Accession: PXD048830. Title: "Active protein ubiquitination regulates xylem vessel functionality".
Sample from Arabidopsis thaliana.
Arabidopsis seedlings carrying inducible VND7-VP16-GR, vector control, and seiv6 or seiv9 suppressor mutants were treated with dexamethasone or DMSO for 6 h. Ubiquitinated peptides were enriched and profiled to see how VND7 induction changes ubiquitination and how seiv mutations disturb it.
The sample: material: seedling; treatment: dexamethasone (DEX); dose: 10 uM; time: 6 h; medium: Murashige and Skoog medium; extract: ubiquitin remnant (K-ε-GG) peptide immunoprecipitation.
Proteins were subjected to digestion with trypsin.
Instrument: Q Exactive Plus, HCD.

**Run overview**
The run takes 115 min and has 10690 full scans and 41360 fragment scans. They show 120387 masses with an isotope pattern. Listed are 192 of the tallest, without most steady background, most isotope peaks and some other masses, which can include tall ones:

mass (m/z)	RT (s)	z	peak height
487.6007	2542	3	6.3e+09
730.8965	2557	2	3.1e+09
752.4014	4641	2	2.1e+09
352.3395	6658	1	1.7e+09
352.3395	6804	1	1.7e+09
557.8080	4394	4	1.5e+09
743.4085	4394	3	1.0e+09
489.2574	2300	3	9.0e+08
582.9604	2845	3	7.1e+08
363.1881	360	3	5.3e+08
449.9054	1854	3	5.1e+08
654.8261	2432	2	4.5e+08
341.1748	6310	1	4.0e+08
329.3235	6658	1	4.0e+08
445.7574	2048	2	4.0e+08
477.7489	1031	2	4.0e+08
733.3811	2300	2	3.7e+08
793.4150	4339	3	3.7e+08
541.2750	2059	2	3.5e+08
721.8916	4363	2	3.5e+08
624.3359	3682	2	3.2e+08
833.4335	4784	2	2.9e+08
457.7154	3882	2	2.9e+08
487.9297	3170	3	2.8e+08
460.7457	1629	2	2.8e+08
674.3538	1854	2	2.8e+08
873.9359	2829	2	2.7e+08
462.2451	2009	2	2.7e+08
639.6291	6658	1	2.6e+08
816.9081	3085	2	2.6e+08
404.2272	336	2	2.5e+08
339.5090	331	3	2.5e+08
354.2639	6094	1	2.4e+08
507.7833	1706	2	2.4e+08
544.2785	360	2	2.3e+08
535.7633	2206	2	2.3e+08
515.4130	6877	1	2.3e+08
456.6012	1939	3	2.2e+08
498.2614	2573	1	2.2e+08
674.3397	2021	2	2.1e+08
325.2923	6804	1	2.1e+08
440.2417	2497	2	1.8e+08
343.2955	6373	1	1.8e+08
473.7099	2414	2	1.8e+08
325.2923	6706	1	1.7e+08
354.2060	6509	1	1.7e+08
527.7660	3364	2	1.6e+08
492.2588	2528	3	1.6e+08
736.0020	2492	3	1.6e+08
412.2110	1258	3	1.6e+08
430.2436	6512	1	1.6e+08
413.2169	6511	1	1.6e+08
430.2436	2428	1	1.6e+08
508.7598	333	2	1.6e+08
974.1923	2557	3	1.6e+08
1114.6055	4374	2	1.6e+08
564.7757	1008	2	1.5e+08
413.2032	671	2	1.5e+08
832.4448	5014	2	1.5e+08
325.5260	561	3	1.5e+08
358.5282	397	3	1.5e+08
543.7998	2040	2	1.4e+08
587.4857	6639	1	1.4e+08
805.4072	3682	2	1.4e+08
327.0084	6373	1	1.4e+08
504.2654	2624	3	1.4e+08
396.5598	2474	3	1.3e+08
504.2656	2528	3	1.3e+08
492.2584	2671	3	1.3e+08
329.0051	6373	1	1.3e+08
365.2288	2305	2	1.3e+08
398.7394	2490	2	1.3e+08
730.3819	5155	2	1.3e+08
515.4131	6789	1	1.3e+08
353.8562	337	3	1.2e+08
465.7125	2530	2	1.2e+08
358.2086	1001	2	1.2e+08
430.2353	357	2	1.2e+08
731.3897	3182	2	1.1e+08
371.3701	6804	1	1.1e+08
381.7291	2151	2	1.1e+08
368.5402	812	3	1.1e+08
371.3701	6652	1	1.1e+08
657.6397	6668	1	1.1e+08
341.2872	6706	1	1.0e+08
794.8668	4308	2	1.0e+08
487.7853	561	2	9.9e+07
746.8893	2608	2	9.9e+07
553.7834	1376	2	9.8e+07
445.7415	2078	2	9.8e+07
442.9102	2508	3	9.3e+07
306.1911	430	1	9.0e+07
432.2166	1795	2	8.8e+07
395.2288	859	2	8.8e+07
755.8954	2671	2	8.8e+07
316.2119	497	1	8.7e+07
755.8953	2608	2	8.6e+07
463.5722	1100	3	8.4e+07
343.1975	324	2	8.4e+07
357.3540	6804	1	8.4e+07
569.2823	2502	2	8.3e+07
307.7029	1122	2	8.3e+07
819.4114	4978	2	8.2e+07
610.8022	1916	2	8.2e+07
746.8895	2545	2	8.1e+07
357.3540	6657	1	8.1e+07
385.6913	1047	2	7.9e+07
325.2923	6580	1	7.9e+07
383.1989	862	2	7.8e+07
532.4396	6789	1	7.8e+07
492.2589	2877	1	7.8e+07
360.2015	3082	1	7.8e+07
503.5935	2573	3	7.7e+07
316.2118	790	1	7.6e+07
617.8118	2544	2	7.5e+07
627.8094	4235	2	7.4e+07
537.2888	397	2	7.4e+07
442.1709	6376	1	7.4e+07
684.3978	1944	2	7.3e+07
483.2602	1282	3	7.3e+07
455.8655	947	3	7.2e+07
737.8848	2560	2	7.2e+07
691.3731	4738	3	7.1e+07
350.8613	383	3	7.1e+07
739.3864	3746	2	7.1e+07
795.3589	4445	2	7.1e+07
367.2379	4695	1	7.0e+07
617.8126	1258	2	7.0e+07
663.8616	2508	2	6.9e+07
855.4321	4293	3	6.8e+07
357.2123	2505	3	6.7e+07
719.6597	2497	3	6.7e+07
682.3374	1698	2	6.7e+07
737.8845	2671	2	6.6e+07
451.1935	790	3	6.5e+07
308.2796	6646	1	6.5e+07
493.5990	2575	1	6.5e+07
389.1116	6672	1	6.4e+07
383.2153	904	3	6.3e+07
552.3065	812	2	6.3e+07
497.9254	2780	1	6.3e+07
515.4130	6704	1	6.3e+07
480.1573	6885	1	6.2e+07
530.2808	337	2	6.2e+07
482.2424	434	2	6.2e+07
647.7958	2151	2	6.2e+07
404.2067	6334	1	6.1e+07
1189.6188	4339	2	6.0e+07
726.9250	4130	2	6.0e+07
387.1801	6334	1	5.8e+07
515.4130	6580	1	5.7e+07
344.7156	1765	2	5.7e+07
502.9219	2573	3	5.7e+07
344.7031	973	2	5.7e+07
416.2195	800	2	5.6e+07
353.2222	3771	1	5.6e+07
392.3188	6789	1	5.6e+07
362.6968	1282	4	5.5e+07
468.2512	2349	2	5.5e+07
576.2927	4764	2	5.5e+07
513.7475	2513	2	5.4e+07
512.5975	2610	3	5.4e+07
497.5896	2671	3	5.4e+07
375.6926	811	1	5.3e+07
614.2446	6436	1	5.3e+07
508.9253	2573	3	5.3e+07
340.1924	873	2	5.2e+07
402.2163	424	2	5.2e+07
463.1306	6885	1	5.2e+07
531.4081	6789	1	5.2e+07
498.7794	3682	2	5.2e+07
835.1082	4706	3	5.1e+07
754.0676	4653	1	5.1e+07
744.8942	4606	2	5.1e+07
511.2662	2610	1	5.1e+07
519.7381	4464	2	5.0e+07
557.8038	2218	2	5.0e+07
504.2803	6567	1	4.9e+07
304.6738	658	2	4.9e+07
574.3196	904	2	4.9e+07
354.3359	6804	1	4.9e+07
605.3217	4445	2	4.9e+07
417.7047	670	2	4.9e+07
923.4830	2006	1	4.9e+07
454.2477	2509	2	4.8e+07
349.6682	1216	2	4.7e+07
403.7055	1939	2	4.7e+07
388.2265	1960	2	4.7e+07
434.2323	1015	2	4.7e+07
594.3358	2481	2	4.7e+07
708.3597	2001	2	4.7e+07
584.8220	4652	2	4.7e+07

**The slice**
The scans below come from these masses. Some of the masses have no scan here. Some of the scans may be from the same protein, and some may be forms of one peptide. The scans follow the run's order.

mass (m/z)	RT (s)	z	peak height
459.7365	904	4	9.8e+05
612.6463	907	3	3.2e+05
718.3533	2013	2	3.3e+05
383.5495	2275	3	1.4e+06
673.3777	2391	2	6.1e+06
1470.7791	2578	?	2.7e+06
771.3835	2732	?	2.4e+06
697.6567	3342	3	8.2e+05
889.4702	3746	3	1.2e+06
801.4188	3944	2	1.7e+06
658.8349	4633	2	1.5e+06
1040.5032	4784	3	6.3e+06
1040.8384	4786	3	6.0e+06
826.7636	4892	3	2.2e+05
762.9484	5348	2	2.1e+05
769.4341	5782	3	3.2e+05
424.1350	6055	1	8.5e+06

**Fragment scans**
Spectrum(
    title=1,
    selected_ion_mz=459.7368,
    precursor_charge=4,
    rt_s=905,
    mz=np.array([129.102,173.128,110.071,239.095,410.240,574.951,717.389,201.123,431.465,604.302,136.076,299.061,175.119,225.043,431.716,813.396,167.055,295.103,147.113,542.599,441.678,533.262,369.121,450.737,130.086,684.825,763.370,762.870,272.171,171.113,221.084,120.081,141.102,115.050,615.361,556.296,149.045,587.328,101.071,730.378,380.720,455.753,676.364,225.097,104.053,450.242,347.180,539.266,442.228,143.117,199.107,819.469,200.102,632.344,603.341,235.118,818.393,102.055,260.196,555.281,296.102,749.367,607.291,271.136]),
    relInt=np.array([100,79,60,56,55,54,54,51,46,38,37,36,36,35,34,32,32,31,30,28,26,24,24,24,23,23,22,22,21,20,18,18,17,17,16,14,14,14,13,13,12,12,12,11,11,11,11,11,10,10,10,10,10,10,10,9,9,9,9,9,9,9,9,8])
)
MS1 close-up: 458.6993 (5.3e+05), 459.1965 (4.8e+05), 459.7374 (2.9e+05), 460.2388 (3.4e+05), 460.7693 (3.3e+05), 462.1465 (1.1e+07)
Hits:
  IPTGVHEEDKDTK[+114.0429]PR: very likely
Source protein: FAM10 family protein At4g22670 (At4g22670, Q93YR3)
Ions assigned:
102.06,Imm-E
110.07,Imm-H
175.12,y1
272.17,y2
431.47,y14^4
431.72,y14^4+i
542.60,y13^3
574.95,y14^3
587.33,b6-H2O
607.29,y9-H2O^2
615.36,y4
684.83,y10^2
730.38,y5
762.87,y12^2
763.37,y12^2+i
813.40,y13^2

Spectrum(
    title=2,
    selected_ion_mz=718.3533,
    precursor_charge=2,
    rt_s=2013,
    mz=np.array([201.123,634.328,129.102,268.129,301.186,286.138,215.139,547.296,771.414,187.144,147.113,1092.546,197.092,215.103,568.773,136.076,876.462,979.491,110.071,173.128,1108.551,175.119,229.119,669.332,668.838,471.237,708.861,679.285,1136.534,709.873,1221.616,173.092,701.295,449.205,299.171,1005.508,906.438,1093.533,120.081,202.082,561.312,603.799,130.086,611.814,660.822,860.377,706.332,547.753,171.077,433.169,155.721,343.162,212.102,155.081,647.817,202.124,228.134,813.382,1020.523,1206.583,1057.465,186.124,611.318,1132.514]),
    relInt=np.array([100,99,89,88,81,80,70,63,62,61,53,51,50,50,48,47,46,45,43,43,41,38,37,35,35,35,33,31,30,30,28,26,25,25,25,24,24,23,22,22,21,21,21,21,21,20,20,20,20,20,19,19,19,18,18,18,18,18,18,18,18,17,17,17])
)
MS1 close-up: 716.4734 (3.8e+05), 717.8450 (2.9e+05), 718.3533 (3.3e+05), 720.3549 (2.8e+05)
Hits:
  DLNSEK[+114.0429]SPFQR as its M+1 isotope: near certain
Source protein: V-type proton ATPase subunit a3 (VHA-a3, Q8W4S4) (or a close relative)
Ions assigned:
120.08,Imm-F
175.12,y1
201.12,a2
202.12,a2+i
229.12,b2
343.16,b3
547.30,y4
603.80,y9^2
634.33,y5
876.46,y6
1005.51,y7
1092.55,y8
1132.51,b9
1206.58,y9

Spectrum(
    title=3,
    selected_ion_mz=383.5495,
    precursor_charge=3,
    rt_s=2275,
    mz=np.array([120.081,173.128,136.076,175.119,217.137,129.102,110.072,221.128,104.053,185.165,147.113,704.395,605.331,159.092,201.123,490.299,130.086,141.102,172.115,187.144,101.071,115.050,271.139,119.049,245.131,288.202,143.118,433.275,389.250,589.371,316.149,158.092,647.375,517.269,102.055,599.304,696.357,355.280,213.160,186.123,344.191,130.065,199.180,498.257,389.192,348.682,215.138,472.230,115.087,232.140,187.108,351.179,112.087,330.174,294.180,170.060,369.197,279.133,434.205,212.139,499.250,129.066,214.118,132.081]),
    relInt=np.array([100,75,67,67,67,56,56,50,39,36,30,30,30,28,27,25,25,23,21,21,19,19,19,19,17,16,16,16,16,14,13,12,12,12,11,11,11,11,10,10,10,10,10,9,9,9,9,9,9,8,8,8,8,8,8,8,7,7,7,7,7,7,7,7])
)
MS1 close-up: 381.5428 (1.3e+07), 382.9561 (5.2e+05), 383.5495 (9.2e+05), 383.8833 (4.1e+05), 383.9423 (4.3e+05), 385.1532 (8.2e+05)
Hits:
  MLSLDVTK[+114.0429]K: near certain
Source protein: V-type proton ATPase subunit a3 (VHA-a3, Q8W4S4) (or a close relative)
Ions assigned:
104.05,Imm-M
129.10,y1-H2O
130.09,y1-NH3
147.11,y1
217.14,a2
245.13,b2
316.15,internal SLD
344.19,y5-NH3^2
389.25,y2
490.30,y3
589.37,y4
704.40,y5

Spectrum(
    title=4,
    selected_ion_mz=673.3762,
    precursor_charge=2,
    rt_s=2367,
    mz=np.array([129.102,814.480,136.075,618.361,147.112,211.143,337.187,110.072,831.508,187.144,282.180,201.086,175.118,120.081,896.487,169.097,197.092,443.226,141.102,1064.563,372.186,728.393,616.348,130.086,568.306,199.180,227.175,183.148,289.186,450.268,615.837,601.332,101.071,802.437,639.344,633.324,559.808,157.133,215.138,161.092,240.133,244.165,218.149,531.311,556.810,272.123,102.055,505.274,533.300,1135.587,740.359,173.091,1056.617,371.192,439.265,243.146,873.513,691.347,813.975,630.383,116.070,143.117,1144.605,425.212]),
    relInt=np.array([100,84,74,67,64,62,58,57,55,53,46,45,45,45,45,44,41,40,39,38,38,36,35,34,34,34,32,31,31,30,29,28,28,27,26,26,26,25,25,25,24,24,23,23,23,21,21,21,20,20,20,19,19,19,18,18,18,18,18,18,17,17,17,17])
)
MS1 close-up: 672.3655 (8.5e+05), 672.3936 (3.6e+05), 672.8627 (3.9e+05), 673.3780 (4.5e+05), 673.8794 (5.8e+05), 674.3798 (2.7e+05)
Hits:
  IPAPAPAPVK[+114.0429]EAA: near certain
Source protein: Transmembrane protein (Q8LBV0)
Ions assigned:
102.06,Imm-E
161.09,y2
183.15,a2
211.14,b2
240.13,internal APA
272.12,y3-H2O
282.18,b3
337.19,internal PAPA
425.21,internal K[+114.0429]EA-H2O
439.27,internal PVK[+114.0429]
443.23,internal K[+114.0429]EA
450.27,b5
505.27,internal PAPAPA
568.31,y11^2
618.36,b7
639.34,internal PVK[+114.0429]EA
728.39,y6
814.48,b9
896.49,y8
1056.62,b10
1064.56,y10

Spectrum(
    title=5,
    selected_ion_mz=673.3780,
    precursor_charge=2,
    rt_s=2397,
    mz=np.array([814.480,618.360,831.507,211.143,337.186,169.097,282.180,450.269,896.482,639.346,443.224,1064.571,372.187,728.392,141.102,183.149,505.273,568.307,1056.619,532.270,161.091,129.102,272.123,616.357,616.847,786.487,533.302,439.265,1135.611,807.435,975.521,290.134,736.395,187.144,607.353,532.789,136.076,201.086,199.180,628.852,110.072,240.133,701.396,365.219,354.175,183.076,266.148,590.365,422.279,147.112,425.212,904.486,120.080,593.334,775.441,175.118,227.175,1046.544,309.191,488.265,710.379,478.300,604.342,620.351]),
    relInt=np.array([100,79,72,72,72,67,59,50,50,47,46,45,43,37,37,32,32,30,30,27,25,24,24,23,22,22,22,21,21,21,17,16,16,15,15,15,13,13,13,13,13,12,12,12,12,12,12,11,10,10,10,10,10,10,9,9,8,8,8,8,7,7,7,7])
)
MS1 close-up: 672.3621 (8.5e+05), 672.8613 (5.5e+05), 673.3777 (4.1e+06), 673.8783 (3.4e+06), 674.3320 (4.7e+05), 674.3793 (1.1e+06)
Same precursor as scan 4. Recurring here: that scan's b7, b9, b10, y2, y6, y8, y10 and y11^2.
Hits:
  IPAPAPAPVK[+114.0429]EAA: near certain
Source protein: Transmembrane protein (Q8LBV0)
Ions assigned:
141.10,internal PA-CO
161.09,y2
169.10,internal PA
183.08,internal EA-H2O
183.15,a2
201.09,internal EA
211.14,b2
240.13,internal APA
266.15,internal PAP
272.12,y3-H2O
282.18,b3
290.13,y3
337.19,internal PAPA
354.18,internal K[+114.0429]E-H2O
365.22,internal PAPV
372.19,internal K[+114.0429]E
422.28,a5
425.21,internal K[+114.0429]EA-H2O
439.27,internal PVK[+114.0429]
443.22,internal K[+114.0429]EA
450.27,b5
505.27,internal PAPAPA
532.27,y4
532.79,y10^2
568.31,y11^2
590.37,a7
593.33,b11^2
607.35,internal PAPVK[+114.0429]
618.36,b7
628.85,b12^2
639.35,internal PVK[+114.0429]EA
710.38,y6-H2O
728.39,y6
736.40,internal PAPVK[+114.0429]E
786.49,a9
814.48,b9
896.48,y8
1056.62,b10
1064.57,y10
1135.61,y11

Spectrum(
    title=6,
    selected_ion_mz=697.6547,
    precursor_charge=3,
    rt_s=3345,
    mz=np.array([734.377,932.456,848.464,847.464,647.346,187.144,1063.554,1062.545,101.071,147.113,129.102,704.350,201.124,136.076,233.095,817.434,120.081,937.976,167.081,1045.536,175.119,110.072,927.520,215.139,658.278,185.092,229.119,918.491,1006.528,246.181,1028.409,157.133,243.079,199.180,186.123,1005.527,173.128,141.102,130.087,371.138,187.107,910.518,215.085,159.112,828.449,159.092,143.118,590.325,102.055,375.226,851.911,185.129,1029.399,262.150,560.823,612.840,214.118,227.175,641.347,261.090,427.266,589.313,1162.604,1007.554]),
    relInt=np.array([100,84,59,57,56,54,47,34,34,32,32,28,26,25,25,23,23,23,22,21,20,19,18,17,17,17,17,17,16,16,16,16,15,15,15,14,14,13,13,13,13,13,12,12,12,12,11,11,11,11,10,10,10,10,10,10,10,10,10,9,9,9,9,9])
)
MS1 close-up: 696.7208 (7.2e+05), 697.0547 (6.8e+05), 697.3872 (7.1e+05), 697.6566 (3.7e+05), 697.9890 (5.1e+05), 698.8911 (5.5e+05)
Hits:
  EMQGK[+114.0429]ENDIDLDDVEVK: near certain
Source protein: V-type proton ATPase subunit a3 (VHA-a3, Q8W4S4)
Ions assigned:
101.07,Imm-Q
102.06,a1
129.10,y1-H2O
130.09,y1-NH3
147.11,y1
233.10,a2
243.08,b2-H2O
246.18,y2
261.09,b2
371.14,b3-H2O
375.23,y3
589.31,y5
704.35,y6
817.43,y7
851.91,y14^2
932.46,y8
1028.41,b8-H2O
1029.40,b8-NH3
1045.54,y9

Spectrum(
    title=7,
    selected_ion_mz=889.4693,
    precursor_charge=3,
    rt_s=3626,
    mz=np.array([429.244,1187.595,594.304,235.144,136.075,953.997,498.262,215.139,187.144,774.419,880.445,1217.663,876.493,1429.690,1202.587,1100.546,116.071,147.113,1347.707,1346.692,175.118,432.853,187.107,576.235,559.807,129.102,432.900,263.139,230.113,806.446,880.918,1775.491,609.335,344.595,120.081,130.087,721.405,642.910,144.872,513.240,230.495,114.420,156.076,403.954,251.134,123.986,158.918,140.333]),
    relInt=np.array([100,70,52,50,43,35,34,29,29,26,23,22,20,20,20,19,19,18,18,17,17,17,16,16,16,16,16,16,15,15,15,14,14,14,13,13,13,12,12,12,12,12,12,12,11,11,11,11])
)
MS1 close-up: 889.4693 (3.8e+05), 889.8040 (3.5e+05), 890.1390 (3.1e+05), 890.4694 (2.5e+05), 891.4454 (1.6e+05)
Hits:
  VYPASK[+114.0429]PPAIVGGGAPTTNPTFPANK: very likely
Source protein: At1g17620 (At1g17620/F11A6_23, Q9FPI2)
Ions assigned:
120.08,Imm-F
129.10,y1-H2O
130.09,y1-NH3
136.08,Imm-Y
147.11,y1
235.14,a2
263.14,b2
429.24,y4
498.26,internal PASK[+114.0429]
594.30,y11^2
774.42,y7
954.00,y20^2
1187.60,y11
1429.69,y15

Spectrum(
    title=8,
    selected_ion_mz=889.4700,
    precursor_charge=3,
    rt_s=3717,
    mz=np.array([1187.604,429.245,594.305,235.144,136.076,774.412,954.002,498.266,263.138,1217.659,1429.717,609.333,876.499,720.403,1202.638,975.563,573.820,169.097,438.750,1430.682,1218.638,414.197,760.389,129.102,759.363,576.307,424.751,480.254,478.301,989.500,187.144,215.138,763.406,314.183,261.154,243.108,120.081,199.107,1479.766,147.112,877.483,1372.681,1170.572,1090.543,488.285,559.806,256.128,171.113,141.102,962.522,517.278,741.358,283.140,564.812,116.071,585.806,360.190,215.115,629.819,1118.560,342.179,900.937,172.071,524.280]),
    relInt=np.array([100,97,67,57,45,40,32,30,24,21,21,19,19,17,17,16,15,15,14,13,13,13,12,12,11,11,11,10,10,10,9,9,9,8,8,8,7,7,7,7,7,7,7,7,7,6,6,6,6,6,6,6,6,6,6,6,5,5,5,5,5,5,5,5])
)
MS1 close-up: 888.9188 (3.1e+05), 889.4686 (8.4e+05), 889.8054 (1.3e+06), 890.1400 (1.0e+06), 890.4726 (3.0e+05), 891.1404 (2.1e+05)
The same precursor as scan 7, but 2 min later. Shared peaks include that scan's b2, y1, y4, y7, y11, y11^2, y15 and y20^2.
Hits:
  VYPASK[+114.0429]PPAIVGGGAPTTNPTFPANK: near certain
Source protein: At1g17620 (At1g17620/F11A6_23, Q9FPI2)
Ions assigned:
120.08,Imm-F
129.10,y1-H2O
136.08,Imm-Y
141.10,internal PA-CO
147.11,y1
169.10,internal PA
171.11,internal PT-CO
172.07,internal GGG
199.11,internal PT
235.14,a2
243.11,internal GGGA
256.13,internal PAS
261.15,y2
263.14,b2
283.14,internal PAN
314.18,y3-H2O
342.18,b3-H2O
360.19,b3
414.20,internal PTTN
429.25,y4
478.30,internal PPAIV
498.27,internal PASK[+114.0429]
524.28,internal SK[+114.0429]PP
576.31,y5
594.31,y11^2
629.82,y12^2
760.39,b6
774.41,y7
954.00,y20^2
989.50,y9
1090.54,y10
1170.57,y11-NH3
1187.60,y11
1202.64,y24^2
1372.68,y14
1429.72,y15

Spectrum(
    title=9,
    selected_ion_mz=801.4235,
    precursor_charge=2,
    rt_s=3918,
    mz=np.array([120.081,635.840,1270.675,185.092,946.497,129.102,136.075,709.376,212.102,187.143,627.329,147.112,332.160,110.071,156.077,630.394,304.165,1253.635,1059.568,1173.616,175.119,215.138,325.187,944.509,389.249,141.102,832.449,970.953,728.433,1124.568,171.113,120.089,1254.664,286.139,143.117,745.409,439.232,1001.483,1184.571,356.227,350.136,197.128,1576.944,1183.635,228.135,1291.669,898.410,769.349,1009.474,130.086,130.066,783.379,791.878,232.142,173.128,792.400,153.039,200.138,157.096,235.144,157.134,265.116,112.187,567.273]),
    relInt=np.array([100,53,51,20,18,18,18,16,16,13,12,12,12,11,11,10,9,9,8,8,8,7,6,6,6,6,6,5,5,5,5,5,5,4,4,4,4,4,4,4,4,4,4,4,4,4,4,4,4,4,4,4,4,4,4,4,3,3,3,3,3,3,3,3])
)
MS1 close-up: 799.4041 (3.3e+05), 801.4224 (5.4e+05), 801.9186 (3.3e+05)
Hits:
  [+42.0106]-AAFPNLNSDAGLK[+114.0429]K: very likely
Source protein: Elongation factor 1-delta 1 (At1g30230, P48006)
Ions assigned:
120.08,Imm-F
129.10,y1-H2O
130.09,y1-NH3
143.12,internal GL-CO
147.11,y1
157.10,a2
171.11,internal GL
185.09,b2
200.14,internal NL-CO
212.10,internal PN
228.14,internal NL
304.17,a3
325.19,internal PNL
332.16,b3
356.23,internal LK[+114.0429]
389.25,y2
439.23,internal PNLN
627.33,y11-NH3^2
630.39,y5
635.84,y11^2
709.38,y12^2
745.41,y6
792.40,parent-H2O^2
832.45,y7
946.50,y8
1059.57,y9
1173.62,y10
1253.64,y11-NH3
1270.68,y11

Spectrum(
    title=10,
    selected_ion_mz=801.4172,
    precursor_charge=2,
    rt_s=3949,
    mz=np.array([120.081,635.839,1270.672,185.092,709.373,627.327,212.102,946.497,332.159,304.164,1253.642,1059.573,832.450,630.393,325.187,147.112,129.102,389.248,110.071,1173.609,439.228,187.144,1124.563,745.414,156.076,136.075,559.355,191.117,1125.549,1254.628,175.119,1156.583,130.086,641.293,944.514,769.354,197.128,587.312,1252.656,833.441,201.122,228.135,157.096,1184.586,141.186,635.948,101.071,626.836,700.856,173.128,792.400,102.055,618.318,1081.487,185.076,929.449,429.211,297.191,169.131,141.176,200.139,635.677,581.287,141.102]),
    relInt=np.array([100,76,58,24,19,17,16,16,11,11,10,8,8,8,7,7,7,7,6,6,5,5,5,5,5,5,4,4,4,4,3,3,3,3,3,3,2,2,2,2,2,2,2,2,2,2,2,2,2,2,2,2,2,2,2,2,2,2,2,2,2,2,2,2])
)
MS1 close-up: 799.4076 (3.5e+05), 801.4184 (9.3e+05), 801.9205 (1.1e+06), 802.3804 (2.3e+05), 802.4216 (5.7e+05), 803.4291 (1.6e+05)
The same precursor as scan 9. Shared peaks include that scan's y6, y7, y8, y9, y10, y11, y11^2 and y12^2.
Hits:
  [+42.0106]-AAFPNLNSDAGLK[+114.0429]K: near certain
Source protein: Elongation factor 1-delta 1 (At1g30230, P48006)
Ions assigned:
120.08,Imm-F
129.10,y1-H2O
130.09,y1-NH3
147.11,y1
157.10,a2
185.09,b2
200.14,internal NL-CO
212.10,internal PN
228.14,internal NL
304.16,a3
325.19,internal PNL
332.16,b3
389.25,y2
429.21,b4
439.23,internal PNLN
559.36,y4
587.31,y10^2
626.84,y11-H2O^2
627.33,y11-NH3^2
630.39,y5
635.84,y11^2
700.86,y12-NH3^2
709.37,y12^2
745.41,y6
832.45,y7
946.50,y8
1059.57,y9
1156.58,y10-NH3
1173.61,y10
1252.66,y11-H2O
1253.64,y11-NH3
1270.67,y11

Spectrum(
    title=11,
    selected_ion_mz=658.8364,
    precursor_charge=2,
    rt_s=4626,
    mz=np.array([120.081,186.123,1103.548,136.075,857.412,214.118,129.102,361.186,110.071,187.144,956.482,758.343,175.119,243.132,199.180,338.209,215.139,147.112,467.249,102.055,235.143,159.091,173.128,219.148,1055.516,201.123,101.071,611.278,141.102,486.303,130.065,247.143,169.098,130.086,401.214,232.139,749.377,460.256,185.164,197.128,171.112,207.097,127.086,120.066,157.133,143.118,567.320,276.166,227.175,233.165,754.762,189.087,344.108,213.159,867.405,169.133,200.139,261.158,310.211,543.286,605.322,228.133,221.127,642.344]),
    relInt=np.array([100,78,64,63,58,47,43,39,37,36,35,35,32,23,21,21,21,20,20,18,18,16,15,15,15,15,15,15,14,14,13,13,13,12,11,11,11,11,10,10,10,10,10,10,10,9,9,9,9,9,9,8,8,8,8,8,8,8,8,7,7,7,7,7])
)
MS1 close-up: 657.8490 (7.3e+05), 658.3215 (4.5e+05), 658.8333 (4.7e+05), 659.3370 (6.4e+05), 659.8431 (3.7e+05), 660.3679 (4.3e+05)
Hits:
  NVFVVFYSGER: near certain
Source protein: V-type proton ATPase subunit a3 (VHA-a3, Q8W4S4) (or a close relative)
Ions assigned:
102.06,Imm-E
120.08,Imm-F
136.08,Imm-Y
175.12,y1
186.12,a2
214.12,b2
219.15,internal VF-CO
247.14,internal VF
361.19,b3
460.26,b4
611.28,y5
758.34,y6
857.41,y7
956.48,b8
1103.55,y9

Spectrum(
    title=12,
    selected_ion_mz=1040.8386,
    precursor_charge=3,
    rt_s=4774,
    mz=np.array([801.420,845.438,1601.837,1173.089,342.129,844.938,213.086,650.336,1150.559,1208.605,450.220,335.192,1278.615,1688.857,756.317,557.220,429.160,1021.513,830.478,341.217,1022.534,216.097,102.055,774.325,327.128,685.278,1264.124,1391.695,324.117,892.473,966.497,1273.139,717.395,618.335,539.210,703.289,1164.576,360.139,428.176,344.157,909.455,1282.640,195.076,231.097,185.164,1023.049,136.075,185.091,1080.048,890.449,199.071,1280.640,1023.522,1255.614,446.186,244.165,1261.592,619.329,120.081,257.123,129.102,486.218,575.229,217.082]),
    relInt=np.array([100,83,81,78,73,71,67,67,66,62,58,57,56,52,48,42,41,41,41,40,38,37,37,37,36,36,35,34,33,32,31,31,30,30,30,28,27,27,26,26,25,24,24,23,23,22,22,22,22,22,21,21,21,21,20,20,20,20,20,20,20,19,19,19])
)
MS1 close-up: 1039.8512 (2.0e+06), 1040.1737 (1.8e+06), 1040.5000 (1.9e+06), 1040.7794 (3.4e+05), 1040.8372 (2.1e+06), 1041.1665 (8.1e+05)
Hits:
  ETESQQAGEDLLESPLLQEEK[+114.0429]SIDSTK as its M+2 isotope: near certain
Source protein: V-type proton ATPase subunit a3 (VHA-a3, Q8W4S4)
Ions assigned:
102.06,a1
129.10,y1-H2O
185.09,internal SP
199.07,internal ES-H2O
213.09,b2-H2O
216.10,internal SQ
217.08,internal ES
231.10,b2
257.12,internal QQ
335.19,y3
342.13,b3-H2O
344.16,internal SQQ
360.14,b3
429.16,b4-H2O
446.19,internal TESQ
450.22,y4
557.22,b5-H2O
575.23,b5
650.34,y6
685.28,b6-H2O
703.29,b6
756.32,b7-H2O
774.33,b7
801.42,y13^2
844.94,y14^2
845.44,y14^2+i
892.47,y7
909.46,y15^2
1021.51,y8
1022.53,y17^2
1080.05,y18^2
1150.56,y9
1164.58,y20-NH3^2
1173.09,y20^2
1208.61,y21^2
1261.59,y10-NH3
1264.12,y22-NH3^2
1278.62,y10
1391.70,y11
1601.84,y13
1688.86,y14

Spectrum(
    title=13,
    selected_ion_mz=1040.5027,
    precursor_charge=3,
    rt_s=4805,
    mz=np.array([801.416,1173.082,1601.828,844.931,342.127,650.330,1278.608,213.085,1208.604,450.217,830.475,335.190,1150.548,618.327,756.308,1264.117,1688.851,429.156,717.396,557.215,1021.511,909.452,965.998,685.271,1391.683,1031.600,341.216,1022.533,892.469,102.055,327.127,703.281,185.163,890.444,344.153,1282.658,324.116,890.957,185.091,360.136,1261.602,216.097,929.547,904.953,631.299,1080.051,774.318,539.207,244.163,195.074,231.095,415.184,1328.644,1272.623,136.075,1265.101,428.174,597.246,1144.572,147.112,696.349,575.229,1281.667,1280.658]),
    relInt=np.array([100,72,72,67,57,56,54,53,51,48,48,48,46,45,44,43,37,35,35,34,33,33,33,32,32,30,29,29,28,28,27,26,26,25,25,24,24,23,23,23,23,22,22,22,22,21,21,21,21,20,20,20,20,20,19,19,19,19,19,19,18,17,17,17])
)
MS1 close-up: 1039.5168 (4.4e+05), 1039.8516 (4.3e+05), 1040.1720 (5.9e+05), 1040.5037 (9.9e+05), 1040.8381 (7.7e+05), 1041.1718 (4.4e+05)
Hits:
  ETESQQAGEDLLESPLLQEEK[+114.0429]SIDSTK as its M+1 isotope: near certain
Source protein: V-type proton ATPase subunit a3 (VHA-a3, Q8W4S4)
Ions assigned:
102.06,a1
147.11,y1
185.09,internal SP
213.09,b2-H2O
216.10,internal SQ
231.10,b2
335.19,y3
342.13,b3-H2O
344.15,internal SQQ
360.14,b3
429.16,b4-H2O
450.22,y4
557.22,b5-H2O
575.23,b5
631.30,y10-NH3^2
650.33,y6
685.27,b6-H2O
696.35,y11^2
703.28,b6
756.31,b7-H2O
774.32,b7
801.42,y13^2
844.93,y14^2
892.47,y7
909.45,y15^2
966.00,y16^2
1021.51,y8
1022.53,y17^2
1080.05,y18^2
1144.57,y19^2
1150.55,y9
1173.08,y20^2
1208.60,y21^2
1261.60,y10-NH3
1264.12,y22-NH3^2
1272.62,y22^2
1278.61,y10
1391.68,y11
1601.83,y13
1688.85,y14

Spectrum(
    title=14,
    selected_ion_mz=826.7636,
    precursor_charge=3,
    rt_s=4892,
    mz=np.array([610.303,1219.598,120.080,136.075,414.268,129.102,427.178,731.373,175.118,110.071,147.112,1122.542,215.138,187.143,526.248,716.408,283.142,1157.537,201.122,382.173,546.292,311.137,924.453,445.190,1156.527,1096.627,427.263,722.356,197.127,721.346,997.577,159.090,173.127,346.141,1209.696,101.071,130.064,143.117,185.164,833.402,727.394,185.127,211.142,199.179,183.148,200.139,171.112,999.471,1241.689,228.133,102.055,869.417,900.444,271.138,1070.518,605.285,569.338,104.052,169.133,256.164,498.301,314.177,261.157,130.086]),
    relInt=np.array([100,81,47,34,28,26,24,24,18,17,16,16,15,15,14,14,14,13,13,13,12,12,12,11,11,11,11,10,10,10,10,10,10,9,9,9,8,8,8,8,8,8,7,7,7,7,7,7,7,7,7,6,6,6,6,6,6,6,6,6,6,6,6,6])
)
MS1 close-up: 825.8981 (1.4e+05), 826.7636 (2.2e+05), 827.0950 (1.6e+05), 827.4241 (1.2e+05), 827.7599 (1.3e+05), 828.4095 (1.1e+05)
Hits:
  DDITVFAALAK[+114.0429]PPTSQYVNASR: very likely
Source protein: Elongation factor 1-delta 1 (At1g30230, P48006)
Ions assigned:
101.07,Imm-Q
120.08,Imm-F
136.08,Imm-Y
173.13,internal TV-CO
175.12,y1
185.13,internal AL
187.14,internal IT-CO
197.13,internal IT-H2O
201.12,internal TV
215.14,internal IT
256.16,internal AAL
427.18,b4-H2O
427.26,internal LAK[+114.0429]
445.19,b4
498.30,internal ALAK[+114.0429]
526.25,b5-H2O
546.29,y5
610.30,y11^2
722.36,y12-H2O^2
727.39,b13^2
731.37,y12^2
833.40,b8
924.45,y8
1122.54,y10
1219.60,y11

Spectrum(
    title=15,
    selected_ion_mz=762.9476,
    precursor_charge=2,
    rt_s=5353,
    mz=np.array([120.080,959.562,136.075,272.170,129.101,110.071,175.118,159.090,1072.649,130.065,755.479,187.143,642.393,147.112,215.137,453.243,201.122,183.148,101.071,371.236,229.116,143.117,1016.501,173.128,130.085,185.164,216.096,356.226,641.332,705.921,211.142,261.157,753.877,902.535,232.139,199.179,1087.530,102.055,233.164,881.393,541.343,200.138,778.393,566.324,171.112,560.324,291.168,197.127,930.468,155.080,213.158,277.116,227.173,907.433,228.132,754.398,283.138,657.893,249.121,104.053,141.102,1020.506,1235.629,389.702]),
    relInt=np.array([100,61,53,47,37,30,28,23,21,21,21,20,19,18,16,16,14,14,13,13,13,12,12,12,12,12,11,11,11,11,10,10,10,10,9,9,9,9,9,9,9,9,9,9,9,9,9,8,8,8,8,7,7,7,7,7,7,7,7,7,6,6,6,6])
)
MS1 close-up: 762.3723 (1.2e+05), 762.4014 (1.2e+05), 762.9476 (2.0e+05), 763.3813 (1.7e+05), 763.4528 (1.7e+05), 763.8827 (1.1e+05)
Hits:
  [-17.0265]-QVK[+114.0429]LGFLTGLVPR: near certain
Source protein: V-type proton ATPase subunit a3 (VHA-a3, Q8W4S4) (or a close relative)
Ions assigned:
101.07,Imm-Q
120.08,Imm-F
175.12,y1
272.17,y2
371.24,y3
453.24,b3
541.34,y5
566.32,b4
642.39,y6
657.89,y11^2
755.48,y7
902.54,y8
959.56,y9
1072.65,y10

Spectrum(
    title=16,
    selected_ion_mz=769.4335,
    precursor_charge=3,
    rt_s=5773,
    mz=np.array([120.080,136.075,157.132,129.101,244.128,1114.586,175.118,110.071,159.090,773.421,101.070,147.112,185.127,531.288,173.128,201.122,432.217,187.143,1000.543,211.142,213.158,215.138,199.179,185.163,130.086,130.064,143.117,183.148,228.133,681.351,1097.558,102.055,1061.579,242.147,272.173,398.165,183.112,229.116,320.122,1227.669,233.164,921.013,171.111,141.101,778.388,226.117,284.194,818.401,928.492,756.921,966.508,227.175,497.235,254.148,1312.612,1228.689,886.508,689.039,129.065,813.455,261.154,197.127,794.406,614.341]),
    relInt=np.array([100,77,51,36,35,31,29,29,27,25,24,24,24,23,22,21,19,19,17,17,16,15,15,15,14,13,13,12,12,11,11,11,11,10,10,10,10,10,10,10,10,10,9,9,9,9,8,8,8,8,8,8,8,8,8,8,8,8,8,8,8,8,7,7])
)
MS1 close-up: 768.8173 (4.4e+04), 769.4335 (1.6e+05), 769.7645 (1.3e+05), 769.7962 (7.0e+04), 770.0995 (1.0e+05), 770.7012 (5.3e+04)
Hits:
  AIGPQDVLATLLNNLK[+114.0429]VQER: near certain
Source protein: hypothetical protein (AN1_LOCUS26742, A0A654GF01)
Ions assigned:
101.07,Imm-Q
102.06,Imm-E
157.13,a2
175.12,y1
185.13,b2
242.15,b3
284.19,internal VLA
398.17,internal GPQD
432.22,y3
531.29,y4
614.34,y9^2
681.35,b7
756.92,y12^2
773.42,y5
813.46,y13^2
886.51,y6
966.51,b10
1000.54,y7
1061.58,y18^2
1097.56,y8-NH3
1114.59,y8
1227.67,y9

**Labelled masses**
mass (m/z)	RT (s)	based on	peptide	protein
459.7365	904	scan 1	IPTGVHEEDKDTK[+114.0429]PR	At4g22670
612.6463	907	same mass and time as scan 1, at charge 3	IPTGVHEEDKDTK[+114.0429]PR	At4g22670
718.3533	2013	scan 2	DLNSEK[+114.0429]SPFQR as its M+1 isotope	VHA-a3 (or a close relative)
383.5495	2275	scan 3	MLSLDVTK[+114.0429]K	VHA-a3 (or a close relative)
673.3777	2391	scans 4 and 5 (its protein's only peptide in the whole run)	IPAPAPAPVK[+114.0429]EAA	Transmembrane protein (Q8LBV0) (rests on one peptide)
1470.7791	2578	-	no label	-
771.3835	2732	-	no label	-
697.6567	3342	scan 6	EMQGK[+114.0429]ENDIDLDDVEVK	VHA-a3
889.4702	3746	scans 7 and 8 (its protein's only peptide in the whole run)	VYPASK[+114.0429]PPAIVGGGAPTTNPTFPANK	At1g17620 (Q9FPI2) (rests on one peptide)
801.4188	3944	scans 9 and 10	[+42.0106]-AAFPNLNSDAGLK[+114.0429]K	At1g30230
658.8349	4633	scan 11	NVFVVFYSGER	VHA-a3 (or a close relative)
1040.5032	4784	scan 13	ETESQQAGEDLLESPLLQEEK[+114.0429]SIDSTK as its M+1 isotope	VHA-a3
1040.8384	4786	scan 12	ETESQQAGEDLLESPLLQEEK[+114.0429]SIDSTK as its M+2 isotope	VHA-a3
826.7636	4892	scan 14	DDITVFAALAK[+114.0429]PPTSQYVNASR	At1g30230
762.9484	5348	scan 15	[-17.0265]-QVK[+114.0429]LGFLTGLVPR	VHA-a3 (or a close relative)
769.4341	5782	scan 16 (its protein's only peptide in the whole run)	AIGPQDVLATLLNNLK[+114.0429]VQER	hypothetical protein (A0A654GF01) (rests on one peptide)
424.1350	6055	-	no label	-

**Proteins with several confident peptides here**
- Scans 2, 3, 6, 11, 12, 13 and 15: 6 peptides of V-type proton ATPase subunit a3 (VHA-a3, Q8W4S4). These scans cover residues 51-61, 93-109, 161-200, 241-251 and 332-340 of its 821 residues. 4 of the peptides could also come from a close relative.
- Scans 9, 10 and 14: 2 peptides of Elongation factor 1-delta 1 (At1g30230, P48006). These scans cover residues 2-15 and 34-55 of its 231 residues.